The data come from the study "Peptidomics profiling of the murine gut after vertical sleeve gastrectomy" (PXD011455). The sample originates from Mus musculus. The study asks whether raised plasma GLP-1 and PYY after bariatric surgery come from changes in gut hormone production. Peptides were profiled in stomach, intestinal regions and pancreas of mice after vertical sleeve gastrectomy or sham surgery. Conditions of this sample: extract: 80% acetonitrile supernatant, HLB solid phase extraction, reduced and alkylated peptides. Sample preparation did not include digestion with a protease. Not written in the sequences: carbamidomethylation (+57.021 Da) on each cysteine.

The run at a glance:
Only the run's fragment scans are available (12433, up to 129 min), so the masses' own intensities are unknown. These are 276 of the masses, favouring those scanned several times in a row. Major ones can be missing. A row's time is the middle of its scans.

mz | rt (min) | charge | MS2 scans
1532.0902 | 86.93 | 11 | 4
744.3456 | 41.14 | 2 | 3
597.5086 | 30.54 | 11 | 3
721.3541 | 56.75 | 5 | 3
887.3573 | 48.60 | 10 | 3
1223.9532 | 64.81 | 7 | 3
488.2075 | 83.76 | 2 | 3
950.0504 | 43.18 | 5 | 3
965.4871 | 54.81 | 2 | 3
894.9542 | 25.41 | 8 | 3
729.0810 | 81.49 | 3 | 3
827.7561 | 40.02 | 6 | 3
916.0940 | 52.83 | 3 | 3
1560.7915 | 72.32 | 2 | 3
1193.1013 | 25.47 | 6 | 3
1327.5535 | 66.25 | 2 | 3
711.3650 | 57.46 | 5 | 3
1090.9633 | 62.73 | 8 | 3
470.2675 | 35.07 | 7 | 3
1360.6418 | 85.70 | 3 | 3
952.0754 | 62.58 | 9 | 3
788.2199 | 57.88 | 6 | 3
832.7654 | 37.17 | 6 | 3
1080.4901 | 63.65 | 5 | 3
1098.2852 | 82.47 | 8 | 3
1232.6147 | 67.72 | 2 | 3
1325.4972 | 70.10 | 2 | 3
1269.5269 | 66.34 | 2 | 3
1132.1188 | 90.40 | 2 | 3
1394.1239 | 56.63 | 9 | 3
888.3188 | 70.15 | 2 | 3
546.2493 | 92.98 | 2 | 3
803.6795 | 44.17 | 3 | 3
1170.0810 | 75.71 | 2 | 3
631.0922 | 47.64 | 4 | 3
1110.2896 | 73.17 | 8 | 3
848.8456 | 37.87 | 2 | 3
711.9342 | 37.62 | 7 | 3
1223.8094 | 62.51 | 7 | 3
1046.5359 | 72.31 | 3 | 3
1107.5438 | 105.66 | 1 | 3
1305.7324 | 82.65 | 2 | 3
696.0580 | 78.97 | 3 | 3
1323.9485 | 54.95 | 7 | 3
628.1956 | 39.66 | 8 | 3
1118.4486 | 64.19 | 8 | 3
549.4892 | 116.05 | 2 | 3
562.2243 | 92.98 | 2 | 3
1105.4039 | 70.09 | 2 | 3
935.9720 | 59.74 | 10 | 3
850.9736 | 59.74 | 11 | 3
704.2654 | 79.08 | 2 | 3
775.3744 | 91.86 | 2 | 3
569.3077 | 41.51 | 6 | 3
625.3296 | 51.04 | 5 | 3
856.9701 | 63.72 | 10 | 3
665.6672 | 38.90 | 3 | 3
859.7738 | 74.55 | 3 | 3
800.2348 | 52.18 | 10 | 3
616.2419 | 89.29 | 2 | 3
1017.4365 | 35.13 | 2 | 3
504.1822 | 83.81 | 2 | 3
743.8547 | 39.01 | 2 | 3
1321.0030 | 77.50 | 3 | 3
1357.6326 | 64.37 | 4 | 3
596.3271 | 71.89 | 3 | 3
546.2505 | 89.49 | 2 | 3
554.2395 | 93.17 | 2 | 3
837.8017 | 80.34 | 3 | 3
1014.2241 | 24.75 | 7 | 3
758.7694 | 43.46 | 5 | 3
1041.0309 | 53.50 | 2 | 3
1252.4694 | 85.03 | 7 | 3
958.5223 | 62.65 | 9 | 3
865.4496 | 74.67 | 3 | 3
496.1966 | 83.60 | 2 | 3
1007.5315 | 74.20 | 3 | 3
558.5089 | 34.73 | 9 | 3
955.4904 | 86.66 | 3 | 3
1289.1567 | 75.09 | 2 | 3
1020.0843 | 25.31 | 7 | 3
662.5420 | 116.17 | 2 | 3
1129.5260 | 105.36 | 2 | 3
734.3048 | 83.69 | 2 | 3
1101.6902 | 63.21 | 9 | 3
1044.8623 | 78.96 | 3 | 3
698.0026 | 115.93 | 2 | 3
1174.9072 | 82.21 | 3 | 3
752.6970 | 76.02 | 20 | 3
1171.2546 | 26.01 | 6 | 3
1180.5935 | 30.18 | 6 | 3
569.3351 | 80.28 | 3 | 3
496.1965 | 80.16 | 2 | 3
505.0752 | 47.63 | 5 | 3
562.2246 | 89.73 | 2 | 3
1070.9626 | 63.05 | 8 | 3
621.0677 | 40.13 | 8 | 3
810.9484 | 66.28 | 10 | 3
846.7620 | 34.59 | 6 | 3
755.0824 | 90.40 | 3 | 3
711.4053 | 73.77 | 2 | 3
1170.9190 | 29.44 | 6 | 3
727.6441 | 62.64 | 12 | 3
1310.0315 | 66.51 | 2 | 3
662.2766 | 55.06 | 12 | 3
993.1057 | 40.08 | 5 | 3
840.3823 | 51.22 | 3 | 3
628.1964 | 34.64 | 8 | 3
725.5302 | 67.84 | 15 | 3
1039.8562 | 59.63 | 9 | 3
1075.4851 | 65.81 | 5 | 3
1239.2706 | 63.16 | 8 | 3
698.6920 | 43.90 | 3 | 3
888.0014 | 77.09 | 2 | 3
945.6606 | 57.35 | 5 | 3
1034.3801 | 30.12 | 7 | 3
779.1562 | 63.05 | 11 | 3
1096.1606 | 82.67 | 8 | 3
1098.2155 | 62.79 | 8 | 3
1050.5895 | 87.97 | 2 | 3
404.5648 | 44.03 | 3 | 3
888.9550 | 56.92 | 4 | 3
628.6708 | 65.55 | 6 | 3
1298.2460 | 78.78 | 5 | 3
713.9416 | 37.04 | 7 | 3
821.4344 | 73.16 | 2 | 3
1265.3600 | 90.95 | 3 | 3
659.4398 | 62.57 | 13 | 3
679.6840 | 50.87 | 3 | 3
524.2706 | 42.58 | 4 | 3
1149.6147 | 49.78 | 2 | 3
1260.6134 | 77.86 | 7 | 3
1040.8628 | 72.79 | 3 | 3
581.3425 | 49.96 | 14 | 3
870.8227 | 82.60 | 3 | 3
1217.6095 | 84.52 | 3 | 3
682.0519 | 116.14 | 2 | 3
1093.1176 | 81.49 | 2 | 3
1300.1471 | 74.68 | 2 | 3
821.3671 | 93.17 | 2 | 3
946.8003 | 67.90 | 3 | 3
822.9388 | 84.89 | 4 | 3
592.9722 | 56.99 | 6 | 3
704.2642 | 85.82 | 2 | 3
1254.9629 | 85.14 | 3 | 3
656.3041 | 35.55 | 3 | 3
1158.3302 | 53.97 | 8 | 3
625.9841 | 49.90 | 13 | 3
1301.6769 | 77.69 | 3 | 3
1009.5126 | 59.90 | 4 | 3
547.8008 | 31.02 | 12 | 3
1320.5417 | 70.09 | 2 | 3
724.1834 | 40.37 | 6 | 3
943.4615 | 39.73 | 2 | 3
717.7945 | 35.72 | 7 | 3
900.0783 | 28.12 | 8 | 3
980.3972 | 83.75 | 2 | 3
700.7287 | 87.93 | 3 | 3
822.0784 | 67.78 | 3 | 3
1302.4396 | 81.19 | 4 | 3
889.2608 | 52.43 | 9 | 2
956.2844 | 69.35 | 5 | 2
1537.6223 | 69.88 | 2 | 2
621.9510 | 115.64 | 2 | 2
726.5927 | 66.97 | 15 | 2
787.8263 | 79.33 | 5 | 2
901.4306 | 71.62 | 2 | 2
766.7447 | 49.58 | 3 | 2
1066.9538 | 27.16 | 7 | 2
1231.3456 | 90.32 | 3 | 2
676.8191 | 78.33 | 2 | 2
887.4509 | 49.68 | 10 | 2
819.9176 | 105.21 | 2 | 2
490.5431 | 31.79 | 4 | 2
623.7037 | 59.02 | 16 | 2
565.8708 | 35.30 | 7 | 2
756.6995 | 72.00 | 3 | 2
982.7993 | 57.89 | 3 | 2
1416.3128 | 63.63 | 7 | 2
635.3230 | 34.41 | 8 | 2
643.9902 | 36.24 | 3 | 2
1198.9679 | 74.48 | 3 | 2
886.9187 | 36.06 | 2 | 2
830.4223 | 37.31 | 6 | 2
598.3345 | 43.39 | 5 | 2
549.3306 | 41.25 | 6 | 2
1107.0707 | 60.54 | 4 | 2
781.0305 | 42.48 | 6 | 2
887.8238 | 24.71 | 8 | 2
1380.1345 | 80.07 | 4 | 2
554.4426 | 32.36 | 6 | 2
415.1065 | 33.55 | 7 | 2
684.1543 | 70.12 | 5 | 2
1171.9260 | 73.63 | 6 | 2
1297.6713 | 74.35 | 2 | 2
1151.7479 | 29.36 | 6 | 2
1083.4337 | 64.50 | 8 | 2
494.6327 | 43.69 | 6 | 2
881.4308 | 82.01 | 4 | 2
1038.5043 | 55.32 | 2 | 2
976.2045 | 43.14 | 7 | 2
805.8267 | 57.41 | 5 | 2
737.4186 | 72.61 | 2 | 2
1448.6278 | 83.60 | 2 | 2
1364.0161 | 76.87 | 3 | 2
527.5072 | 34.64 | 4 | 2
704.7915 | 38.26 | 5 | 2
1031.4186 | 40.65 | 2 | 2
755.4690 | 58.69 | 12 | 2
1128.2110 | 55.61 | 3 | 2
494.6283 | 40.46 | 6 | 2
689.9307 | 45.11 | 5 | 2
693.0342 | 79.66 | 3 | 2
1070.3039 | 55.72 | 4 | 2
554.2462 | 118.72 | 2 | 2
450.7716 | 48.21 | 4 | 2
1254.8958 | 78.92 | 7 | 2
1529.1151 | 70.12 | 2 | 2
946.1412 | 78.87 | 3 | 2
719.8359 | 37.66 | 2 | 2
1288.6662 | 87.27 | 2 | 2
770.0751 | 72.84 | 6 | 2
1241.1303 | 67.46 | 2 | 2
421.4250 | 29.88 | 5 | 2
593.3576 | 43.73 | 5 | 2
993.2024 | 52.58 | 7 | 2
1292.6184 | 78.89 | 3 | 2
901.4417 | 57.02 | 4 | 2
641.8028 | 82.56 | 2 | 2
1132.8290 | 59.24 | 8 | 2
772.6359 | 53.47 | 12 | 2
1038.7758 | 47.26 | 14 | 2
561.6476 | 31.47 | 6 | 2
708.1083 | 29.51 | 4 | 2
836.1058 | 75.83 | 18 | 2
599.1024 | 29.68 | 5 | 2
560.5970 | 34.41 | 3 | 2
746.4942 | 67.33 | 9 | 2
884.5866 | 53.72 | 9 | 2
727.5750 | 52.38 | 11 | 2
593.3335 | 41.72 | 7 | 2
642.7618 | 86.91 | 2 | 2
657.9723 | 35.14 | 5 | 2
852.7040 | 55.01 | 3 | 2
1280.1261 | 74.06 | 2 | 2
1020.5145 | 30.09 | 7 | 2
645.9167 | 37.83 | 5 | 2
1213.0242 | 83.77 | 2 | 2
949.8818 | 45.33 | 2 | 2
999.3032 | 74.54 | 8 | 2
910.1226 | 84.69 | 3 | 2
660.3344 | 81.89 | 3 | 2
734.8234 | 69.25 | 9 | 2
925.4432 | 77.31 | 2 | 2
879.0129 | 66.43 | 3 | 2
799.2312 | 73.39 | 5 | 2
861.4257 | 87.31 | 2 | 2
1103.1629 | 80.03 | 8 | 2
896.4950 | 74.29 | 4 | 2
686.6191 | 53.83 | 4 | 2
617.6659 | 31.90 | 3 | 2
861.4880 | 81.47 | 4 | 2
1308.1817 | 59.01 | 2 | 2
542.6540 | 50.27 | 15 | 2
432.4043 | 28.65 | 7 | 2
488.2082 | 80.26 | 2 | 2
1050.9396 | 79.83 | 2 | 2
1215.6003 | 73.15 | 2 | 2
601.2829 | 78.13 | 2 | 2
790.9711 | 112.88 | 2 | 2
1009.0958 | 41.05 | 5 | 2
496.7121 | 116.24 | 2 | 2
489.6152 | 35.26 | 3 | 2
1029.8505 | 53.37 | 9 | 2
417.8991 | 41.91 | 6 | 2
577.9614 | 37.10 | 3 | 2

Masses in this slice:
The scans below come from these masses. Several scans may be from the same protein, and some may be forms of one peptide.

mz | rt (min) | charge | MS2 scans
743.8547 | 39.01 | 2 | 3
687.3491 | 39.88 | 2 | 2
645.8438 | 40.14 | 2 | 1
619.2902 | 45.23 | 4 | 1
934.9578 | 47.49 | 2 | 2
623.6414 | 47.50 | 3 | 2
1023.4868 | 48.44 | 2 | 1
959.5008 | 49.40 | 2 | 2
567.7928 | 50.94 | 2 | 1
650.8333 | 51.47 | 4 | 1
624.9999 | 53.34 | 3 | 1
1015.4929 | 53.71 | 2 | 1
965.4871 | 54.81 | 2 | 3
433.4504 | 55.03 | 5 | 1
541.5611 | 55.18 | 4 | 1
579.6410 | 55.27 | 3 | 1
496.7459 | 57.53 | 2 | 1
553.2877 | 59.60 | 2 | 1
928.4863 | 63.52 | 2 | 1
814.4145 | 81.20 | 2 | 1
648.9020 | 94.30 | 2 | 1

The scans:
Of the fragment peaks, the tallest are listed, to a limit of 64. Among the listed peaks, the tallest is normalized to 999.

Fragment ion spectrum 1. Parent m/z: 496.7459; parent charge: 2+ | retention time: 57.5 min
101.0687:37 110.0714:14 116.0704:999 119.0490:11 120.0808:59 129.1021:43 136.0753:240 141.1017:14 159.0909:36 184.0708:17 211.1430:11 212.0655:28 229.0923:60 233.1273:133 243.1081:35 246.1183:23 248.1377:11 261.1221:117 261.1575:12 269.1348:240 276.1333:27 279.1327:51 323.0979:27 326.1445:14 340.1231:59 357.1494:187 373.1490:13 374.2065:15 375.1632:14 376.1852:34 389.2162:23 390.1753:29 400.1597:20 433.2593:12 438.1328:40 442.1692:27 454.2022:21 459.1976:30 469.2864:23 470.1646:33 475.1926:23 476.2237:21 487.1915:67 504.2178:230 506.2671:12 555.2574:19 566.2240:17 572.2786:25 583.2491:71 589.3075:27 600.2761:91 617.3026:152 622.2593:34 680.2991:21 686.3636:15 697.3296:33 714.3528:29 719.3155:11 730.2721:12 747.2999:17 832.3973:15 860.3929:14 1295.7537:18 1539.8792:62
Assignment: NNQFLPYP [high, 95%]
Fragment ions: 116.0704 y1, 136.0753 immonium Y, 504.2178 b4, 357.1494 b3, 617.3026 b5, 261.1221 y2-H2O, 600.2761 b5-NH3, 487.1915 b4-NH3, 229.0923 b2, 340.1231 b3-NH3, 120.0808 immonium F, 279.1327 y2, 243.1081 internal-NQ, 376.1852 y3, 697.3296 b6-NH3, 714.3528 b6, 390.1753 internal-NQF, 212.0655 b2-NH3, 589.3075 a5, 276.1333 internal-QF, 389.2162 internal-QFL, 476.2237 a4, 686.3636 a6, 374.2065 internal-LPY, 860.3929 b7-NH3, 261.1575 internal-FL, 211.1430 internal-LP, 248.1377 internal-QF-CO

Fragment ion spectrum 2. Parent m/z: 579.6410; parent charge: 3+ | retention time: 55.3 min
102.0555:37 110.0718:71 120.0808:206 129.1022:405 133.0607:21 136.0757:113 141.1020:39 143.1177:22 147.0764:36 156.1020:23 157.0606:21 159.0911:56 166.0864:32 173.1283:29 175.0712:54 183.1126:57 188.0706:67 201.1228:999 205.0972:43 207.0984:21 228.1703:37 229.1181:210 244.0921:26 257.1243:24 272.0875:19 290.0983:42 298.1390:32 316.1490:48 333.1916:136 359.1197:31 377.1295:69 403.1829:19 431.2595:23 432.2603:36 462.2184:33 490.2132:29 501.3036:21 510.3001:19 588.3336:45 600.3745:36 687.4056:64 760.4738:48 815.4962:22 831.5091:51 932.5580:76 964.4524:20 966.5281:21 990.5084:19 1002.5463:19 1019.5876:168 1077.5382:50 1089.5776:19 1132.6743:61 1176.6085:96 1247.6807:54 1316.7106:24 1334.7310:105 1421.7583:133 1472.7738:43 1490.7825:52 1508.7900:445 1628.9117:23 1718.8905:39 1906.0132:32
Assignment: DLSSSDLSTASKIVKW [very high, 99%]
Fragment ions: 201.1228 a2, 1508.7900 y14, 229.1181 b2, 1019.5876 y9, 333.1916 y2, 1421.7583 y13, 1334.7310 y12, 932.5580 y8, 377.1295 internal-SSSD, 1132.6743 y10, 159.0911 immonium W, 175.0712 internal-SS, 1490.7825 y14-H2O, 831.5091 y7, 760.4738 y6, 316.1490 b3, 205.0972 y1, 290.0983 internal-SSD, 228.1703 internal-VK, 147.0764 internal-SS-CO, 432.2603 y3, 462.2184 a5, 298.1390 b3-H2O, 490.2132 b5, 1316.7106 y12-H2O, 157.0606 internal-SS-H2O, 403.1829 b4, 510.3001 y9^2, 272.0875 internal-SSD-H2O

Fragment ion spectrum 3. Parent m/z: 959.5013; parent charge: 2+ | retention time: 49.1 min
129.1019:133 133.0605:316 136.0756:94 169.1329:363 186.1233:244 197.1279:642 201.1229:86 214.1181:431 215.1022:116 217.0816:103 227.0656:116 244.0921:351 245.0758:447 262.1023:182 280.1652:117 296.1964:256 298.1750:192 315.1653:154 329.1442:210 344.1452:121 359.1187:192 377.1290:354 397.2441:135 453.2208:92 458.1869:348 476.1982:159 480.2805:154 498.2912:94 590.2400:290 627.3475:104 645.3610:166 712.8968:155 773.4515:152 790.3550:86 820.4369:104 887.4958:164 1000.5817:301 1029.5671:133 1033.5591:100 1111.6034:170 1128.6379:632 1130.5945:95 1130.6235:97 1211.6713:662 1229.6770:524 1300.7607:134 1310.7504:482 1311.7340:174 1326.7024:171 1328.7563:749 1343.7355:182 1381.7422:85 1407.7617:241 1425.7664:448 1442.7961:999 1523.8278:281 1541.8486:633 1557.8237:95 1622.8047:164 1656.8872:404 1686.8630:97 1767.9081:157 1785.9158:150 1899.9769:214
Assignment: VPVTTFKNLQTVNVDEN [very high, 99%]
Fragment ions: 1442.7961 b13, 1328.7563 b12, 1211.6713 b11-H2O, 197.1279 b2, 1128.6379 b10, 1229.6770 b11, 1310.7504 b12-H2O, 1425.7664 b13-NH3, 245.0758 y2-NH3, 214.1181 internal-VN, 1656.8872 b15, 169.1329 a2, 377.1290 y3, 244.0921 y2-H2O, 458.1869 y4-H2O, 133.0605 y1, 1000.5817 b9, 590.2400 y5, 296.1964 b3, 186.1233 internal-VN-CO, 329.1442 internal-NVD, 298.1750 internal-PVT, 359.1187 y3-H2O, 262.1023 y2, 1311.7340 b12-NH3, 1111.6034 b10-NH3, 645.3610 b6, 1622.8047 y14, 887.4958 b8, 476.1982 y4, 1767.9081 b16-H2O, 712.8968 b13-H2O^2, 480.2805 b5-H2O, 315.1653 internal-TVN, 773.4515 b7, 397.2441 b4, 1300.7607 a12, 344.1452 internal-VDE, 280.1652 internal-PVT-H2O, 215.1022 internal-VD, 627.3475 b6-H2O, 820.4369 b15-NH3^2, 498.2912 b5, 201.1229 internal-VT, 790.3550 y7

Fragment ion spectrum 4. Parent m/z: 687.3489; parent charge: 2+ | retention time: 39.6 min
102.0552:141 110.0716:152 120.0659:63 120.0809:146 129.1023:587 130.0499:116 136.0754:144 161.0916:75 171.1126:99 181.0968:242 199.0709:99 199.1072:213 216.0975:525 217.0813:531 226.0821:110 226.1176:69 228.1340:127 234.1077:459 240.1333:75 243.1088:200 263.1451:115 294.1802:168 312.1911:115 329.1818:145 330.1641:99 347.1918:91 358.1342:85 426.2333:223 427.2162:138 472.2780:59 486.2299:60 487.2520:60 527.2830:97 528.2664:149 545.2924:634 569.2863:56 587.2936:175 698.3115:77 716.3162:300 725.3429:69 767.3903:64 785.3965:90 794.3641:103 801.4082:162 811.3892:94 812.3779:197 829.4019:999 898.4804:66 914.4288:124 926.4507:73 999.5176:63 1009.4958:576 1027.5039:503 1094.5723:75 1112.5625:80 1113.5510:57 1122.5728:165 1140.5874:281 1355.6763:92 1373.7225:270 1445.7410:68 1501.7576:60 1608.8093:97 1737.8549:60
Assignment: NQDKTEIPTINT [very high, 99%]
Fragment ions: 829.4019 b7, 545.2924 y5, 1009.4958 b9-H2O, 217.0813 y2-NH3, 216.0975 y2-H2O, 1027.5039 b9, 234.1077 y2, 716.3162 b6, 1140.5874 b10, 181.0968 internal-PT-H2O, 426.2333 internal-PTIN, 199.1072 internal-PT, 243.1088 b2, 812.3779 b7-NH3, 294.1802 internal-IPT-H2O, 1122.5728 b10-H2O, 801.4082 a7, 528.2664 y5-NH3, 329.1818 y3-H2O, 102.0552 y1-H2O, 228.1340 internal-IN, 312.1911 internal-IPT, 226.0821 b2-NH3, 330.1641 y3-NH3, 171.1126 internal-PT-CO, 527.2830 y5-H2O, 811.3892 b7-H2O, 347.1918 y3, 358.1342 b3, 698.3115 b6-H2O, 926.4507 b8, 120.0659 y1, 486.2299 b4, 472.2780 internal-KTEI

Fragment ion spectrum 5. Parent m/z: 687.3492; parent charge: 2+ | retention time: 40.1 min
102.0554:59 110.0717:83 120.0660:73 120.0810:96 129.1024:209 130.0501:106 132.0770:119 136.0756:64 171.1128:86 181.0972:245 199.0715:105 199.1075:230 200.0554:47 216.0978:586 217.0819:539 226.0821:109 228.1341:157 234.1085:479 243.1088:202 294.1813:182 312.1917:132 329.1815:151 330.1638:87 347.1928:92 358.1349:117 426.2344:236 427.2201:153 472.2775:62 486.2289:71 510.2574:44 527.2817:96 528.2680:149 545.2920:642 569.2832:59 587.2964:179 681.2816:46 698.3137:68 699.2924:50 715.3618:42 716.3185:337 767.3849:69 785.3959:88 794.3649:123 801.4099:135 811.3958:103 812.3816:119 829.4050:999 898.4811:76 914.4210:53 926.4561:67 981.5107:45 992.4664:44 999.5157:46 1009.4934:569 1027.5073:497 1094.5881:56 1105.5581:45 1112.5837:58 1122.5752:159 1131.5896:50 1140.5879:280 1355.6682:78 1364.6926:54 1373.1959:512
Same precursor as scan 4. The peaks in common include scan 4's b7, b8, b9, b10, y1, y2, y3 and y5.
Assignment: NQDKTEIPTINT [very high, 99%]
Fragment ions: 829.4050 b7, 545.2920 y5, 216.0978 y2-H2O, 1009.4934 b9-H2O, 217.0819 y2-NH3, 1027.5073 b9, 234.1085 y2, 716.3185 b6, 1140.5879 b10, 181.0972 internal-PT-H2O, 426.2344 internal-PTIN, 199.1075 internal-PT, 243.1088 b2, 294.1813 internal-IPT-H2O, 1122.5752 b10-H2O, 228.1341 internal-IN, 329.1815 y3-H2O, 528.2680 y5-NH3, 801.4099 a7, 312.1917 internal-IPT, 812.3816 b7-NH3, 358.1349 b3, 226.0821 b2-NH3, 811.3958 b7-H2O, 527.2817 y5-H2O, 347.1928 y3, 330.1638 y3-NH3, 171.1128 internal-PT-CO, 120.0660 y1, 486.2289 b4, 698.3137 b6-H2O, 926.4561 b8, 472.2775 internal-KTEI, 102.0554 y1-H2O, 699.2924 b6-NH3, 1131.5896 y10, 999.5157 a9

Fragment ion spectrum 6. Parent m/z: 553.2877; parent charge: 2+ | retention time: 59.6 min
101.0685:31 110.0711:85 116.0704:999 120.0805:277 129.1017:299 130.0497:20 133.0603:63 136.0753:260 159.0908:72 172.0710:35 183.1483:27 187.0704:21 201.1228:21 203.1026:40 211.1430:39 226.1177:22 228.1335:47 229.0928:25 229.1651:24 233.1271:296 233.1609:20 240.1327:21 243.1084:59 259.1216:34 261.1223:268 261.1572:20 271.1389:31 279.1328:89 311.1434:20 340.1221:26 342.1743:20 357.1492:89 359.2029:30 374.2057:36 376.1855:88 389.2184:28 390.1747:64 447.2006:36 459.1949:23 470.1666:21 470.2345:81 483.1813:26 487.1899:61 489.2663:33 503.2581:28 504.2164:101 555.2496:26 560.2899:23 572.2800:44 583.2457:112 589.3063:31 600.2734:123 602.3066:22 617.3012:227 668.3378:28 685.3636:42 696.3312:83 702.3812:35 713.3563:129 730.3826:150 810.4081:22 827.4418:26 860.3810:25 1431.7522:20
Relative to scan 1, the neutral mass is about 113.08 Da heavier. Recurring here: that scan's y1, y2 and y3. Moved by the same mass: scan 1's b2 to 342.1743 (b3 here), b3 to 470.2345 (b4 here), b4 to 617.3012 (b5 here), b5 to 730.3826 (b6 here), b6 to 827.4418 (b7 here).
Assignment: INNQFLPYP [very high, 98%]
Fragment ions: 116.0704 y1, 120.0805 immonium F, 261.1223 y2-H2O, 136.0753 immonium Y, 617.3012 b5, 730.3826 b6, 713.3563 b6-NH3, 600.2734 b5-NH3, 504.2164 internal-NNQF, 357.1492 internal-NNQ, 279.1328 y2, 376.1855 y3, 470.2345 b4, 390.1747 internal-NQF, 243.1084 internal-NQ, 228.1335 b2, 211.1430 internal-LP, 374.2057 internal-LPY, 489.2663 y4, 589.3063 a5, 503.2581 internal-NQFL, 389.2184 internal-QFL, 183.1483 internal-LP-CO, 827.4418 b7, 229.0928 internal-NN, 810.4081 b7-NH3, 342.1743 b3, 261.1572 internal-FL

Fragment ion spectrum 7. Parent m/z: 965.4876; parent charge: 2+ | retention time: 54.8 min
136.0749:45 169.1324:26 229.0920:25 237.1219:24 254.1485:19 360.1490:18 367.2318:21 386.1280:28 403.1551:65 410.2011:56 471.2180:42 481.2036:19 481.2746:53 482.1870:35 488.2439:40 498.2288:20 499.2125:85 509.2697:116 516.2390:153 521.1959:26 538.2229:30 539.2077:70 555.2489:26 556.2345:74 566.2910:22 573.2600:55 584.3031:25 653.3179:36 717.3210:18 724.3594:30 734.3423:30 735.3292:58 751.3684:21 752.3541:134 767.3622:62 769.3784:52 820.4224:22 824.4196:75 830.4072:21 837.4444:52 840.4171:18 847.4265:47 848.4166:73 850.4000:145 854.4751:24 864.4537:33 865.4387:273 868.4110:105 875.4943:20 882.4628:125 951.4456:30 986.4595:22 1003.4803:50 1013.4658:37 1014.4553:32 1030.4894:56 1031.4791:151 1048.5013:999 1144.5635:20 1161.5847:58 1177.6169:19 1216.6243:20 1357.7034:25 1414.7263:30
Assignment: SSNNLGPVLPPTNVGSNTY-(-0.98) [high, 90%]
Fragment ions: 1048.5013 y10, 865.4387 b9-NH3, 516.2390 b5, 1031.4791 y10-NH3, 752.3541 b8-NH3, 882.4628 b9, 509.2697 internal-PPTNV, 499.2125 b5-NH3, 556.2345 b6-NH3, 403.1551 b4, 1161.5847 y11, 1030.4894 y10-H2O, 410.2011 internal-PPTN, 573.2600 b6, 769.3784 b8, 136.0749 immonium Y, 488.2439 a5, 864.4537 b9-H2O, 951.4456 y9, 1414.7263 y14, 386.1280 b4-NH3, 555.2489 b6-H2O, 229.0920 internal-NN, 1357.7034 y13, 854.4751 a9, 566.2910 internal-PPTNVG, 751.3684 b8-H2O, 367.2318 internal-LGPV, 498.2288 b5-H2O, 1144.5635 y11-NH3, 254.1485 internal-GPV, 1177.6169 b12, 360.1490 internal-GSNT

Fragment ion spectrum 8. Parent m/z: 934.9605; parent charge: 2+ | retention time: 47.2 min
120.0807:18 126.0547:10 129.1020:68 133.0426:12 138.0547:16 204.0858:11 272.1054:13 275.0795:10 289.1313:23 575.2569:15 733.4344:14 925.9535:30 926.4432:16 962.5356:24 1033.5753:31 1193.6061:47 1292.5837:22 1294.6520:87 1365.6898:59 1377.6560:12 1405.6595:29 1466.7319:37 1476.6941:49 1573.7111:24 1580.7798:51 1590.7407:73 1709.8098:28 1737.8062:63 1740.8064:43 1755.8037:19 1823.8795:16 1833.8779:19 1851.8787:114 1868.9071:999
Assignment: KCNTATCATQRLANFL [very high, 99%]
Fragment ions: 1868.9071 p, 1294.6520 y11, 1590.7407 b14, 1737.8062 b15, 1365.6898 y12, 1580.7798 y14, 1476.6941 b13, 1193.6061 y10, 1740.8064 y15, 1466.7319 y13, 1033.5753 y9, 925.9535 p-H2O^2, 1405.6595 b12, 1709.8098 a15, 962.5356 y8, 1573.7111 b14-NH3, 289.1313 b2, 1292.5837 b11, 120.0807 immonium F, 926.4432 p-NH3^2, 575.2569 b5, 733.4344 y6, 272.1054 b2-NH3, 133.0426 immonium C(cam)

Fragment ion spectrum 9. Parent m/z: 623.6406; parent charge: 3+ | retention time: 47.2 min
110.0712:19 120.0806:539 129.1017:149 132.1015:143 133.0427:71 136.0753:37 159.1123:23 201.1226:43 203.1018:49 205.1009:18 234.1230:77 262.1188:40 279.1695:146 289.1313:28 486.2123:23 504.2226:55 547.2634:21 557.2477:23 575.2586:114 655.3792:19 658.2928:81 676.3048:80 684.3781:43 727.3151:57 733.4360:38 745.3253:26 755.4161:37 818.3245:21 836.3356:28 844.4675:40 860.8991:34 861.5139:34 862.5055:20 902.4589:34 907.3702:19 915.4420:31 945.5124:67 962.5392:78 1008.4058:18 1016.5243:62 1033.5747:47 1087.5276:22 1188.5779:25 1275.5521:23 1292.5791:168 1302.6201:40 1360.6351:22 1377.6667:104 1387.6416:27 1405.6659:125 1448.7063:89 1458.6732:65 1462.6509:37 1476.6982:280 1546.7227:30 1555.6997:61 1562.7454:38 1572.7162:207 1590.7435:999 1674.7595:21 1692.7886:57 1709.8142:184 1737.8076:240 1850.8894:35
The same neutral mass as scan 8, in a different charge state and at about the same time. Recurring here: that scan's b11, b12, b13, b14, b15, y6, y8 and y9.
Assignment: KCNTATCATQRLANFL [very high, 99%]
Fragment ions: 1590.7435 b14, 120.0806 immonium F, 1476.6982 b13, 1737.8076 b15, 1709.8142 a15, 1292.5791 b11, 279.1695 y2, 132.1015 y1, 1405.6659 b12, 575.2586 b5, 1377.6667 a12, 1448.7063 a13, 658.2928 b6-H2O, 676.3048 b6, 962.5392 y8, 234.1230 internal-NF-CO, 133.0427 immonium C(cam), 945.5124 y8-NH3, 504.2226 b4, 1033.5747 y9, 262.1188 internal-NF, 844.4675 y7-NH3, 1562.7454 a14, 733.4360 y6, 860.8991 b15-NH3^2, 289.1313 b2, 836.3356 b7, 1387.6416 b12-H2O, 557.2477 b5-H2O, 486.2123 b4-H2O, 1275.5521 b11-NH3, 818.3245 b7-H2O, 547.2634 a5, 907.3702 b8

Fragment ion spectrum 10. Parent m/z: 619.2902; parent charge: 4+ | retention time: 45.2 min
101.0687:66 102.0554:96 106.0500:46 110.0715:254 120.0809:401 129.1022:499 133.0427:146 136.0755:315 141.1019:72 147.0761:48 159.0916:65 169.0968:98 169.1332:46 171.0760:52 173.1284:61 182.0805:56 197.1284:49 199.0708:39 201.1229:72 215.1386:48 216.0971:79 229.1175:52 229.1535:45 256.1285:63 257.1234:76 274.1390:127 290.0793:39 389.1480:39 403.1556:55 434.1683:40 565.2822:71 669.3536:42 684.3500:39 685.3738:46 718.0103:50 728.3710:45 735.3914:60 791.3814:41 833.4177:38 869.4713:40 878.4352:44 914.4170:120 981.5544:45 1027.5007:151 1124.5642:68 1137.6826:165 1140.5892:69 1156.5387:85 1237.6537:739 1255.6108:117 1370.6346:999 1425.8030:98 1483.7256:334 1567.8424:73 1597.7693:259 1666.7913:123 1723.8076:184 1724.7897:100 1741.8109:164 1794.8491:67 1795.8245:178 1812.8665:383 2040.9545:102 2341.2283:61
Assignment: VDGRHPHDIIDDINSGAVECPAS [very high, 99%]
Fragment ions: 1370.6346 b12, 1812.8665 b17, 1483.7256 b13, 1597.7693 b14, 110.0715 immonium H, 1723.8076 b16-H2O, 1795.8245 b17-NH3, 1741.8109 b16, 1027.5007 b9, 133.0427 immonium C(cam), 274.1390 y3, 1666.7913 b15-H2O, 914.4170 b8, 1255.6108 b11, 2040.9545 b19, 1724.7897 b16-NH3, 169.0968 internal-PA, 102.0554 immonium E, 216.0971 internal-SGA, 141.1019 internal-PA-CO, 201.1229 internal-DI-CO, 565.2822 b5, 1140.5892 b10, 1794.8491 b17-H2O, 256.1285 y3-H2O, 229.1175 internal-DI, 106.0500 y1, 434.1683 y4, 290.0793 internal-EC, 389.1480 internal-VEC

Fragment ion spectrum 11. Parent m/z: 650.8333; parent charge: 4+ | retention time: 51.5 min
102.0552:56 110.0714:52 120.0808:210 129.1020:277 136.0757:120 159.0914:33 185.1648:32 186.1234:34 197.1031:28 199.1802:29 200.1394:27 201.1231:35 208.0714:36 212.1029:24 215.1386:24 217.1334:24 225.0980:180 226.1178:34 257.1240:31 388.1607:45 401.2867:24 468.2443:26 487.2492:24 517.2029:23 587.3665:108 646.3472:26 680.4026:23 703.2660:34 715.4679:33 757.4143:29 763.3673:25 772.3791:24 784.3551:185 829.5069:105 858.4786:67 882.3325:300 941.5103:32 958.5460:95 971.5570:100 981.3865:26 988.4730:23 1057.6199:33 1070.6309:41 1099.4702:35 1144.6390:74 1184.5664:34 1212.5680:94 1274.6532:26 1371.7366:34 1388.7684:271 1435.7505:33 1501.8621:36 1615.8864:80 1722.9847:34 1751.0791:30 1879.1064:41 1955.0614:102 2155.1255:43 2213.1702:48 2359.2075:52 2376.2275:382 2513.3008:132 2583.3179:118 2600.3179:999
Assignment: SHYEEGPGKNLPFSVENKWRLL [high, 90%]
Fragment ions: 2600.3179 p, 2376.2275 y20, 1388.7684 y11, 120.0808 immonium F, 225.0980 b2, 2513.3008 y21, 136.0757 immonium Y, 587.3665 y4, 829.5069 y6, 1955.0614 y17, 958.5460 y7, 1212.5680 b11, 1615.8864 y13, 1144.6390 y9, 102.0552 immonium E, 2359.2075 y20-NH3, 110.0714 immonium H, 2213.1702 y19, 388.1607 b3, 1501.8621 y12, 1099.4702 b10, 1371.7366 y11-NH3, 703.2660 b6, 1184.5664 a11, 186.1234 internal-GK, 1057.6199 y8, 715.4679 y5, 159.0914 immonium W, 941.5103 y7-NH3, 197.1031 a2, 763.3673 b14-H2O^2, 401.2867 y3, 212.1029 internal-GPG, 517.2029 b4

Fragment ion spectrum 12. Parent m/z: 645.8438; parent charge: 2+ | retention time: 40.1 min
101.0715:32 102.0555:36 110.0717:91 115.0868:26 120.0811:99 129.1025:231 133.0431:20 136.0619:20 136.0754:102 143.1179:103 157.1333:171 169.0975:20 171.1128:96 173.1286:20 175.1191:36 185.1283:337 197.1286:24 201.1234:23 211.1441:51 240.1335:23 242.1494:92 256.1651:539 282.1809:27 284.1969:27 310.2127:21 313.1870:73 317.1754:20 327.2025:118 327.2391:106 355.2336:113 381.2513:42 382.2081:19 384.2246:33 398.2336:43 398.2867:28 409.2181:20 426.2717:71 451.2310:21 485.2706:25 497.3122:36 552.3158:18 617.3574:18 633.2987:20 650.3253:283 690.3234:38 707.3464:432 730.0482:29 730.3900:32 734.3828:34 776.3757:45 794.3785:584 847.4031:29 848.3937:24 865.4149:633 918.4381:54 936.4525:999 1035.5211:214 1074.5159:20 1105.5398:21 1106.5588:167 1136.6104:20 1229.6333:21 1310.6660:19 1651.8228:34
Assignment: ALAVAASGPGSSFR [very high, 99%]
Fragment ions: 936.4525 y10, 865.4149 y9, 794.3785 y8, 256.1651 b3, 707.3464 y7, 185.1283 b2, 650.3253 y6, 1035.5211 y11, 157.1333 a2, 1106.5588 y12, 355.2336 b4, 327.2391 a4, 143.1179 internal-AV-CO, 120.0811 immonium F, 171.1128 internal-AV, 242.1494 internal-AVA, 313.1870 internal-AVAA, 426.2717 b5, 918.4381 y10-H2O, 690.3234 y7-NH3, 497.3122 b6, 175.1191 y1, 847.4031 y9-H2O, 284.1969 internal-LAV, 848.3937 y9-NH3, 633.2987 y6-NH3, 409.2181 y3

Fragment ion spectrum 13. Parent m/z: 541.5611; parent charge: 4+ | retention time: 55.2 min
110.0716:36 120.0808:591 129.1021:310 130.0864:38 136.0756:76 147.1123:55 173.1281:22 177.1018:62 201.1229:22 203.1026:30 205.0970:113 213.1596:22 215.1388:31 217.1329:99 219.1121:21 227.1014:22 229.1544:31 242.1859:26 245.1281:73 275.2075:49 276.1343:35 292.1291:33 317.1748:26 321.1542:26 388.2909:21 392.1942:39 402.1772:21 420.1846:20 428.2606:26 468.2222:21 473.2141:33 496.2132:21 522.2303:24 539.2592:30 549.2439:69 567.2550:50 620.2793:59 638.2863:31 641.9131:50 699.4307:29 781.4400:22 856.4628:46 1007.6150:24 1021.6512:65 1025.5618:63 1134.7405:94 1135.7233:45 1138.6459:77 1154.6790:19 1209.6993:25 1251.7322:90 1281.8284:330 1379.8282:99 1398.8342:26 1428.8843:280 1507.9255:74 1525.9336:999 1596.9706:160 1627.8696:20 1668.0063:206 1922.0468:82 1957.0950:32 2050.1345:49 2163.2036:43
Assignment: FGSGFAAPFFIVRHQLLKK [very high, 99%]
Fragment ions: 1525.9336 y12, 120.0808 immonium F, 129.1021 y1-H2O, 1428.8843 y11, 1668.0063 y14, 1596.9706 y13, 205.0970 b2, 217.1329 internal-PF-CO, 1134.7405 y9, 245.1281 internal-PF, 549.2439 b6-H2O, 1021.6512 y8, 177.1018 a2, 620.2793 b7-H2O, 147.1123 y1, 567.2550 b6, 275.2075 y2, 392.1942 internal-PFF, 130.0864 y1-NH3, 110.0716 immonium H, 276.1343 internal-GFA, 292.1291 b3, 638.2863 b7, 539.2592 a6, 242.1859 internal-LK, 213.1596 internal-IV, 468.2222 a5, 219.1121 internal-FA, 388.2909 y3, 496.2132 b5

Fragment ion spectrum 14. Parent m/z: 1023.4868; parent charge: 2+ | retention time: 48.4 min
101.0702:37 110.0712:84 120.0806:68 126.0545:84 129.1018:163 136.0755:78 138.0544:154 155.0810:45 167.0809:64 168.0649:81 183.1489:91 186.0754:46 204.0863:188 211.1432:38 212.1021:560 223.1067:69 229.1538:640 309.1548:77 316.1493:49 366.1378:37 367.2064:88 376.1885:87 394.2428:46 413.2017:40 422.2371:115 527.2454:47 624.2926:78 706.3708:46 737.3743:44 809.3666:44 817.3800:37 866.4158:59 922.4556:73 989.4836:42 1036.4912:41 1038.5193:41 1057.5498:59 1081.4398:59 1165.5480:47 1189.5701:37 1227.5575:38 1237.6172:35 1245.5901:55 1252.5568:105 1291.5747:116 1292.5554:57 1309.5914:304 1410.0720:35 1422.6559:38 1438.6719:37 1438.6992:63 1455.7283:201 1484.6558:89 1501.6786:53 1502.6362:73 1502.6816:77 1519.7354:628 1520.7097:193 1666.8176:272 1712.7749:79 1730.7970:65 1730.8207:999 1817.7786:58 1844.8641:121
Assignment: SDIPNPIGSENSEKTTM(+15.99)PL [very high, 99%]
Fragment ions: 1730.8207 y16, 229.1538 y2, 1519.7354 y14, 212.1021 internal-PN, 1309.5914 y12, 1666.8176 y16-CH4SO, 1455.7283 y14-CH4SO, 1291.5747 y12-H2O, 422.2371 internal-IPNP, 1252.5568 y11, 376.1885 y3, 624.2926 b6, 309.1548 internal-PNP, 1502.6816 y14-NH3, 922.4556 y8, 1292.5554 y12-NH3, 1245.5901 y12-CH4SO, 316.1493 b3, 1165.5480 y10, 527.2454 b5, 706.3708 y6, 737.3743 b7, 1036.4912 y9, 413.2017 b4, 211.1432 y2-H2O, 1422.6559 y13, 817.3800 y15^2

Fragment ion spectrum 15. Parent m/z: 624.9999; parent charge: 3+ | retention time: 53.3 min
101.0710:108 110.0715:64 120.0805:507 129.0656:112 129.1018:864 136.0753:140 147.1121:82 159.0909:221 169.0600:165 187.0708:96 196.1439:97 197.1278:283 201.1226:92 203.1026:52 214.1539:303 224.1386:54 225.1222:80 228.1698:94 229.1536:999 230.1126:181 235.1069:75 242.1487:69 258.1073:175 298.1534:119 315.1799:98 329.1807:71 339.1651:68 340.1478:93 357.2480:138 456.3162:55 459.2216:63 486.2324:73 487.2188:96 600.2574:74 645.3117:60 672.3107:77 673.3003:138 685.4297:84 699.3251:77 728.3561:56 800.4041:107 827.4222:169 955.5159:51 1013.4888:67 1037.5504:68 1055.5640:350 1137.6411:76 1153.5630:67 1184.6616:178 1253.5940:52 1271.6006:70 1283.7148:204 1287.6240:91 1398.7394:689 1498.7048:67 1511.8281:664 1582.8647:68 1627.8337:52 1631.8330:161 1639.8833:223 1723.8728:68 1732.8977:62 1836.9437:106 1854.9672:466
Assignment: QIDFWKPDSATQVKPL [high, 90%]
Fragment ions: 229.1536 y2, 120.0805 immonium F, 1055.5640 y10, 214.1539 a2, 159.0909 immonium W, 230.1126 internal-TQ, 1631.8330 y14, 673.3003 b5-NH3, 357.2480 y3, 101.0710 a1, 800.4041 b6-H2O, 315.1799 internal-WK, 487.2188 b4-NH3, 228.1698 internal-VK, 340.1478 b3-NH3, 225.1222 b2-NH3, 672.3107 b5-H2O, 600.2574 internal-PDSATQ, 486.2324 b4-H2O, 329.1807 a3, 1271.6006 b11-H2O, 242.1487 b2, 1037.5504 y10-H2O, 339.1651 b3-H2O, 1723.8728 b15-H2O, 645.3117 b11^2, 456.3162 y4, 224.1386 b2-H2O

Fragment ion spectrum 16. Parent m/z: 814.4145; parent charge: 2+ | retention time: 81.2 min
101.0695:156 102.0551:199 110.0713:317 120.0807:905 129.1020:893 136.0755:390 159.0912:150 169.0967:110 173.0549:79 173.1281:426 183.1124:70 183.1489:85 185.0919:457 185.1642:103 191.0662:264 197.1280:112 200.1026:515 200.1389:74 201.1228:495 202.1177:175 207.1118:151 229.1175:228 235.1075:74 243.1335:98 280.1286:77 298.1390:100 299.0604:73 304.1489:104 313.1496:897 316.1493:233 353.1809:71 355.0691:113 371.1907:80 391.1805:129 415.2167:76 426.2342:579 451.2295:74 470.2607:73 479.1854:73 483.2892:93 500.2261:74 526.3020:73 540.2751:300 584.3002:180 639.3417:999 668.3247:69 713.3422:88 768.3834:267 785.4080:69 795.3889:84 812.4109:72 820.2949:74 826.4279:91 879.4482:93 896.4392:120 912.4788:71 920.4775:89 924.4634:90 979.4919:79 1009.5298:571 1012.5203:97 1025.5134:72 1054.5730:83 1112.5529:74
Assignment: (+42.01)-AAQLNVEQLEVSLDG [very high, 99%]
Fragment ions: 639.3417 b6, 313.1496 b3, 426.2342 b4, 1009.5298 b9, 185.0919 b2, 540.2751 b5, 768.3834 b7, 191.0662 y2, 316.1493 internal-EVS, 102.0551 immonium E, 101.0695 immonium Q, 391.1805 y4, 896.4392 b8, 304.1489 y3, 298.1390 internal-EVS-H2O, 371.1907 internal-EQL, 173.0549 y2-H2O, 415.2167 internal-VSLD, 470.2607 internal-VEQL, 353.1809 internal-EQL-H2O

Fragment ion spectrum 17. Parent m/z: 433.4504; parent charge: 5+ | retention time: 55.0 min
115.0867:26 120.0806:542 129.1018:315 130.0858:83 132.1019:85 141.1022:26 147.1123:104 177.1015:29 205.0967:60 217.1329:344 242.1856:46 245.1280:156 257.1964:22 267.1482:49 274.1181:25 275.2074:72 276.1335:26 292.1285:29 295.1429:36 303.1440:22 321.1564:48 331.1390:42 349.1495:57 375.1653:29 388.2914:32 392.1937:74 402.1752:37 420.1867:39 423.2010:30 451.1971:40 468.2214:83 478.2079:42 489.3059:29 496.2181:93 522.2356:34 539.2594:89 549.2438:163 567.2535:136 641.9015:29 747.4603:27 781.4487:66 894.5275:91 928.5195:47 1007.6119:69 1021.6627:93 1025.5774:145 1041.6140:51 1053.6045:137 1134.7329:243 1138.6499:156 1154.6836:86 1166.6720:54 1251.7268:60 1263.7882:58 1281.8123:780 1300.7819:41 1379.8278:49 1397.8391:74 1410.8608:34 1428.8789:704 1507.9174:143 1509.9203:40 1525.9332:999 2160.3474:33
The same neutral mass as scan 13, at another charge and at about the same time. Shared peaks include scan 13's b5, b6, y1, y2, y3, y8, y11 and y12.
Assignment: FGSGFAAPFFIVRHQLLKK [very high, 99%]
Fragment ions: 1525.9332 y12, 1281.8123 y10, 1428.8789 y11, 120.0806 immonium F, 217.1329 internal-PF-CO, 129.1018 y1-H2O, 549.2438 b6-H2O, 245.1280 internal-PF, 567.2535 b6, 147.1123 y1, 496.2181 b5, 1021.6627 y8, 539.2594 a6, 130.0858 y1-NH3, 468.2214 a5, 392.1937 internal-PFF, 275.2074 y2, 205.0967 b2, 349.1495 b4, 267.1482 internal-FF-CO, 321.1564 a4, 242.1856 internal-LK, 331.1390 b4-H2O, 478.2079 b5-H2O, 295.1429 internal-FF, 388.2914 y3, 292.1285 b3, 177.1015 a2, 276.1335 internal-GFA, 274.1181 b3-H2O, 257.1964 y2-H2O

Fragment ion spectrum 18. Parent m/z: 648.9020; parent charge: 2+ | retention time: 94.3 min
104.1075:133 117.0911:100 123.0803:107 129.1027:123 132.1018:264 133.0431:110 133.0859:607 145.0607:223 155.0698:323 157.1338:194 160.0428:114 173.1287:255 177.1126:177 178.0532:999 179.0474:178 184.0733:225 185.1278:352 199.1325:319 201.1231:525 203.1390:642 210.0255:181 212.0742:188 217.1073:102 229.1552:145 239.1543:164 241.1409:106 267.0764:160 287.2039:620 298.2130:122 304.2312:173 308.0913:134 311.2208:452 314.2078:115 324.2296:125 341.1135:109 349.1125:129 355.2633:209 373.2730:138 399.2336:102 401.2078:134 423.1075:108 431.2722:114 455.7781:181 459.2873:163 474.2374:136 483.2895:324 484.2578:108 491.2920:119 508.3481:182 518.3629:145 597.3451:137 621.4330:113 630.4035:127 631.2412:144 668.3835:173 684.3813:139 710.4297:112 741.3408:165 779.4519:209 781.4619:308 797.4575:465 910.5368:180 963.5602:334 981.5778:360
Assignment: SLLCPLLLALAL [very high, 99%]
Fragment ions: 203.1390 y2, 201.1231 b2, 797.4575 b7, 981.5778 b9, 185.1278 y2-H2O, 963.5602 b9-H2O, 132.1018 y1, 173.1287 a2, 779.4519 b7-H2O, 508.3481 internal-PLLLA, 910.5368 b8, 474.2374 b4, 324.2296 internal-PLL, 298.2130 y3-H2O, 314.2078 b3, 621.4330 internal-PLLLAL, 133.0431 immonium C(cam), 484.2578 internal-LLCP

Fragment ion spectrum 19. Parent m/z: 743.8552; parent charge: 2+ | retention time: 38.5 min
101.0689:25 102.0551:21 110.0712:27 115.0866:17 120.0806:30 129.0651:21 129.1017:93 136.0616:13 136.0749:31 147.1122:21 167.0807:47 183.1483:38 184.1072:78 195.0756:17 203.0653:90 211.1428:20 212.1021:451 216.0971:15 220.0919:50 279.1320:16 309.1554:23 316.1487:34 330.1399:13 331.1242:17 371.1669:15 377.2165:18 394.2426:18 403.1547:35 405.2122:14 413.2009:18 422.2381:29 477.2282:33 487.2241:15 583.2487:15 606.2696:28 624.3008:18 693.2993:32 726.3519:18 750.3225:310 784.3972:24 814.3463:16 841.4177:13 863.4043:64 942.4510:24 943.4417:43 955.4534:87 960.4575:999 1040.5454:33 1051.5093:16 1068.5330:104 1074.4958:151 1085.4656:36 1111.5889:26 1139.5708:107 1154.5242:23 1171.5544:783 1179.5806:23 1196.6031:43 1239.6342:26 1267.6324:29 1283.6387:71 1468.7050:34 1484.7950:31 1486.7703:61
Against scan 14, this peptide measures about 559.26 Da lighter. Shared peaks include scan 14's b3, b4 and b6. Shifted by that mass: scan 14's y6 to 147.1122 (y1 here), y9 to 477.2282 (y4 here), y11 to 693.2993 (y6 here), y12 to 750.3225 (y7 here), y13 to 863.4043 (y8 here).
Assignment: SDIPNPIGSENSEK [very high, 99%]
Fragment ions: 960.4575 y9, 1171.5544 y11, 212.1021 internal-PN, 750.3225 y7, 1074.4958 y10, 129.1017 y1-H2O, 203.0653 b2, 184.1072 internal-PN-CO, 863.4043 y8, 183.1483 internal-IP-CO, 316.1487 b3, 477.2282 y4, 693.2993 y6, 422.2381 internal-IPNP, 606.2696 y5, 942.4510 y9-H2O, 1154.5242 y11-NH3, 309.1554 internal-PNP, 102.0551 immonium E, 147.1122 y1, 211.1428 internal-IP, 413.2009 b4, 624.3008 b6, 331.1242 internal-SEN

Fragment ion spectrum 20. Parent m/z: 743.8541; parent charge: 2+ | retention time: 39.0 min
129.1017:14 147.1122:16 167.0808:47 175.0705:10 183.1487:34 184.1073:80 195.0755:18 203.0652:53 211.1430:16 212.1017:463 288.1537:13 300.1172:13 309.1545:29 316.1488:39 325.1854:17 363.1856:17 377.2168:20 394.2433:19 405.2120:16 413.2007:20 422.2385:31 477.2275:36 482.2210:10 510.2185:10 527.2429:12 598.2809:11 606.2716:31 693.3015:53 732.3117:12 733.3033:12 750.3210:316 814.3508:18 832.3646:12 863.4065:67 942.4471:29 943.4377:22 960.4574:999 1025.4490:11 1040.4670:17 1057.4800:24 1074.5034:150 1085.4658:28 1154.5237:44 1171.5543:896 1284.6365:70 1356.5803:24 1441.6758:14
The same precursor as scan 19. The peaks in common include that scan's y4, y5, y6, y7, y8, y9, y10 and y11.
Assignment: SDIPNPIGSENSEK [very high, 99%]
Fragment ions: 960.4574 y9, 1171.5543 y11, 212.1017 internal-PN, 750.3210 y7, 1074.5034 y10, 184.1073 internal-PN-CO, 1284.6365 y12, 863.4065 y8, 203.0652 b2, 693.3015 y6, 1154.5237 y11-NH3, 316.1488 b3, 477.2275 y4, 183.1487 internal-IP-CO, 606.2716 y5, 422.2385 internal-IPNP, 309.1545 internal-PNP, 942.4471 y9-H2O, 1057.4800 y10-NH3, 943.4377 y9-NH3, 413.2007 b4, 363.1856 y3, 325.1854 internal-IPN, 147.1122 y1, 211.1430 internal-IP, 129.1017 y1-H2O, 288.1537 a3, 732.3117 y7-H2O, 733.3033 y7-NH3, 527.2429 b5, 598.2809 internal-PIGSEN, 175.0705 a2, 510.2185 b5-NH3

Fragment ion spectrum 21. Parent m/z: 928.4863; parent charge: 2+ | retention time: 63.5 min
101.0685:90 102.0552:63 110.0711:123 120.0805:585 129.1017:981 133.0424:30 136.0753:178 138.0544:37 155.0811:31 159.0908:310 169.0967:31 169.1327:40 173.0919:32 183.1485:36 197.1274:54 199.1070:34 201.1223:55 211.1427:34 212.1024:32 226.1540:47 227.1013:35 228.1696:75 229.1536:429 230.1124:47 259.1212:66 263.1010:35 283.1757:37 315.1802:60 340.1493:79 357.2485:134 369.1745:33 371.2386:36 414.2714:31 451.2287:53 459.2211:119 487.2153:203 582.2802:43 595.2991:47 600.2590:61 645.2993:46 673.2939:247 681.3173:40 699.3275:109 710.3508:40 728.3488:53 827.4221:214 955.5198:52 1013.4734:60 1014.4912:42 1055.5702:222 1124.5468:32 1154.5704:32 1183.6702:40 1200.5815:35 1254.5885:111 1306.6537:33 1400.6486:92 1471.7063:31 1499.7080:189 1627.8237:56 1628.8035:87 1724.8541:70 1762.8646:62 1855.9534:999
Relative to scan 15, this peptide measures about 17.02 Da lighter. Recurring here: that scan's y2, y3 and y10.
Assignment: (-17.03)-QIDFWKPDSATQVKPL [very high, 99%]
Fragment ions: 1855.9534 p, 120.0805 immonium F, 229.1536 y2, 159.0908 immonium W, 673.2939 b5, 1055.5702 y10, 487.2153 b4, 1499.7080 b13, 357.2485 y3, 459.2211 a4, 1254.5885 b11-H2O, 1400.6486 b12, 340.1493 b3, 1724.8541 b15, 600.2590 internal-PDSATQ, 1013.4734 b8, 1627.8237 b14, 197.1274 a2, 645.2993 a5, 1183.6702 y11, 211.1427 y2-H2O

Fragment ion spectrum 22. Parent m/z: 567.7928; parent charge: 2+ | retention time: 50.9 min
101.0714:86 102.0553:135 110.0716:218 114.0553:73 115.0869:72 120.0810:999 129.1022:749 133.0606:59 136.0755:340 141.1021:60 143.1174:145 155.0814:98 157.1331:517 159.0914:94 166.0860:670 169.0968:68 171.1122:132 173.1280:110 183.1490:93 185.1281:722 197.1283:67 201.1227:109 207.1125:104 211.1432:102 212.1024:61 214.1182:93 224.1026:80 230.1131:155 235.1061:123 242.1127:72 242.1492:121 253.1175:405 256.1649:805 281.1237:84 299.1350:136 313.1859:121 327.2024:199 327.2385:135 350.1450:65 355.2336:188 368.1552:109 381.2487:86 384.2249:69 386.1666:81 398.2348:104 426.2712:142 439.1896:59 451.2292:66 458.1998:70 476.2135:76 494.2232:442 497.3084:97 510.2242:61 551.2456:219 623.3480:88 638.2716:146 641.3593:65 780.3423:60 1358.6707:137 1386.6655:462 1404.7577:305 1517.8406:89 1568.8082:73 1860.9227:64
Compared with scan 12, this peptide measures about 156.10 Da lighter. The peaks in common include that scan's b2, b3, b4, b5 and b6. Moved by the same mass: that scan's y3 to 253.1175 (y2 here), y6 to 494.2232 (y5 here), y7 to 551.2456 (y6 here), y8 to 638.2716 (y7 here).
Assignment: ALAVAASGPGSSF [very high, 99%]
Fragment ions: 120.0810 immonium F, 256.1649 b3, 185.1281 b2, 166.0860 y1, 157.1331 a2, 494.2232 y5, 253.1175 y2, 551.2456 y6, 355.2336 b4, 230.1131 internal-AAS, 638.2716 y7, 143.1174 internal-AV-CO, 426.2712 b5, 299.1350 internal-SGPG, 327.2385 a4, 171.1122 internal-AV, 235.1061 y2-H2O, 313.1859 internal-AVAA, 242.1492 internal-AVA, 155.0814 internal-GP, 497.3084 b6, 623.3480 b8-H2O, 224.1026 internal-SGP-H2O, 476.2135 y5-H2O, 242.1127 internal-SGP, 641.3593 b8, 212.1024 internal-GPG

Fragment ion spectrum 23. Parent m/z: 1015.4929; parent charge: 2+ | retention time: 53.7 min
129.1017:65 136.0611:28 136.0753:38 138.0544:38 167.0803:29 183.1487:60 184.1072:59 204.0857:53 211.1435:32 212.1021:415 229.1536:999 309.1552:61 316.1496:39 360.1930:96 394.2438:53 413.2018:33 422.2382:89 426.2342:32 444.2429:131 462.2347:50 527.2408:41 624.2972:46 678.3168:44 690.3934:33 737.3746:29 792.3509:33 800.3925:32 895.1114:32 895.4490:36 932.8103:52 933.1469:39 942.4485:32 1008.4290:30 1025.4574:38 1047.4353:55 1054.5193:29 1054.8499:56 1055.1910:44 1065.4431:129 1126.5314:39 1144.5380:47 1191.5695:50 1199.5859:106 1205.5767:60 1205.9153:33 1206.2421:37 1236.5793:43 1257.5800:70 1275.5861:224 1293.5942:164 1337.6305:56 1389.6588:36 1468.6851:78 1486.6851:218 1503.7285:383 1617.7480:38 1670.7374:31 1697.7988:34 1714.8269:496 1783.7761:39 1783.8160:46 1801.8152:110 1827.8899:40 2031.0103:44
Relative to scan 14, this peptide measures about 15.99 Da lighter. Shared peaks include that scan's b3, b4, b5, b6, b7 and y2. Shifted by that mass: that scan's y3 to 360.1930, y11 to 1236.5793, y12 to 1293.5942, y14 to 1503.7285, y16 to 1714.8269.
Assignment: SDIPNPIGSENSEKTTMPL [very high, 99%]
Fragment ions: 229.1536 y2, 1714.8269 y16, 212.1021 internal-PN, 1503.7285 y14, 1275.5861 y12-H2O, 1486.6851 y14-NH3, 1293.5942 y12, 1801.8152 b17, 360.1930 y3, 422.2382 internal-IPNP, 1468.6851 b14, 309.1552 internal-PNP, 184.1072 internal-PN-CO, 462.2347 internal-KTTM, 624.2972 b6, 1783.8160 b17-H2O, 1236.5793 y11, 527.2408 b5, 1827.8899 y17, 316.1496 b3, 1389.6588 y13-NH3, 1697.7988 y16-NH3, 413.2018 b4, 211.1435 y2-H2O, 800.3925 y15-H2O^2, 737.3746 b7

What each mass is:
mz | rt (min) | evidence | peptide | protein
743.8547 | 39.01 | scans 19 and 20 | SDIPNPIGSENSEK | CSN1S1 of Bos taurus, a contaminant
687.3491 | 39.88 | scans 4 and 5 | NQDKTEIPTINT | CSN3 of Bos taurus, a contaminant
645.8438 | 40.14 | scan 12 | ALAVAASGPGSSFR | Pzp
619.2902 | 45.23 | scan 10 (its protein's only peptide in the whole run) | VDGRHPHDIIDDINSGAVECPAS | Rpl12 (rests on one peptide)
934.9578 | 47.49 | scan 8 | KCNTATCATQRLANFL | Iapp
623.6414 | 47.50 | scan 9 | KCNTATCATQRLANFL | Iapp
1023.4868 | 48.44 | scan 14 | SDIPNPIGSENSEKTTM(+15.99)PL | CSN1S1 of Bos taurus, a contaminant
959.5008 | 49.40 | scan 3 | VPVTTFKNLQTVNVDEN | Rpl31
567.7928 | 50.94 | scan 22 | ALAVAASGPGSSF | Pzp
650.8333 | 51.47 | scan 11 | SHYEEGPGKNLPFSVENKWRLL | Cox7c
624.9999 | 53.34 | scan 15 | QIDFWKPDSATQVKPL | Cpb1
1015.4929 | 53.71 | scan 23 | SDIPNPIGSENSEKTTMPL | CSN1S1 of Bos taurus, a contaminant
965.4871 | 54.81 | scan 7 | SSNNLGPVLPPTNVGSNTY-(-0.98) | Iapp
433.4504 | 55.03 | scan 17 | FGSGFAAPFFIVRHQLLKK | Cox7c
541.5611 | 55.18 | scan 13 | FGSGFAAPFFIVRHQLLKK | Cox7c
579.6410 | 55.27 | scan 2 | DLSSSDLSTASKIVKW | Pzp
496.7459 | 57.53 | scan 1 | NNQFLPYP | CSN3 of Bos taurus, a contaminant
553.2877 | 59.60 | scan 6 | INNQFLPYP | CSN3 of Bos taurus, a contaminant
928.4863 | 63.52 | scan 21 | (-17.03)-QIDFWKPDSATQVKPL | Cpb1
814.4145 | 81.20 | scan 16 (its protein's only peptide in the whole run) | (+42.01)-AAQLNVEQLEVSLDG | Acbd3 (rests on one peptide)
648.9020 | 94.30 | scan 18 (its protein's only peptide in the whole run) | SLLCPLLLALAL | Sycn (rests on one peptide)

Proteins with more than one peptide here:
- Scans 1, 4, 5 and 6: 3 peptides of Kappa-casein (CSN3, P02668, Bos taurus), a common contaminant. These scans cover residues 72-80 and 134-145 of its 190 residues.
- Scans 2, 12 and 22: 3 peptides of Pregnancy zone protein (Pzp, Q61838). These scans cover residues 705-718 and 1240-1255 of its 1495 residues.
- Scans 7, 8 and 9: 2 peptides of Islet amyloid polypeptide (Iapp, P12968). These scans cover residues 38-53 and 56-74 of its 93 residues.
- Scans 11, 13 and 17: 2 peptides of Cytochrome c oxidase subunit 7C, mitochondrial (Cox7c, P17665). These scans cover residues 17-38 and 45-63 of its 63 residues.
- Scans 14, 19, 20 and 23: 2 peptides of Alpha-S1-casein (CSN1S1, P02662, Bos taurus), a common contaminant. These scans cover residues 195-213 of its 214 residues.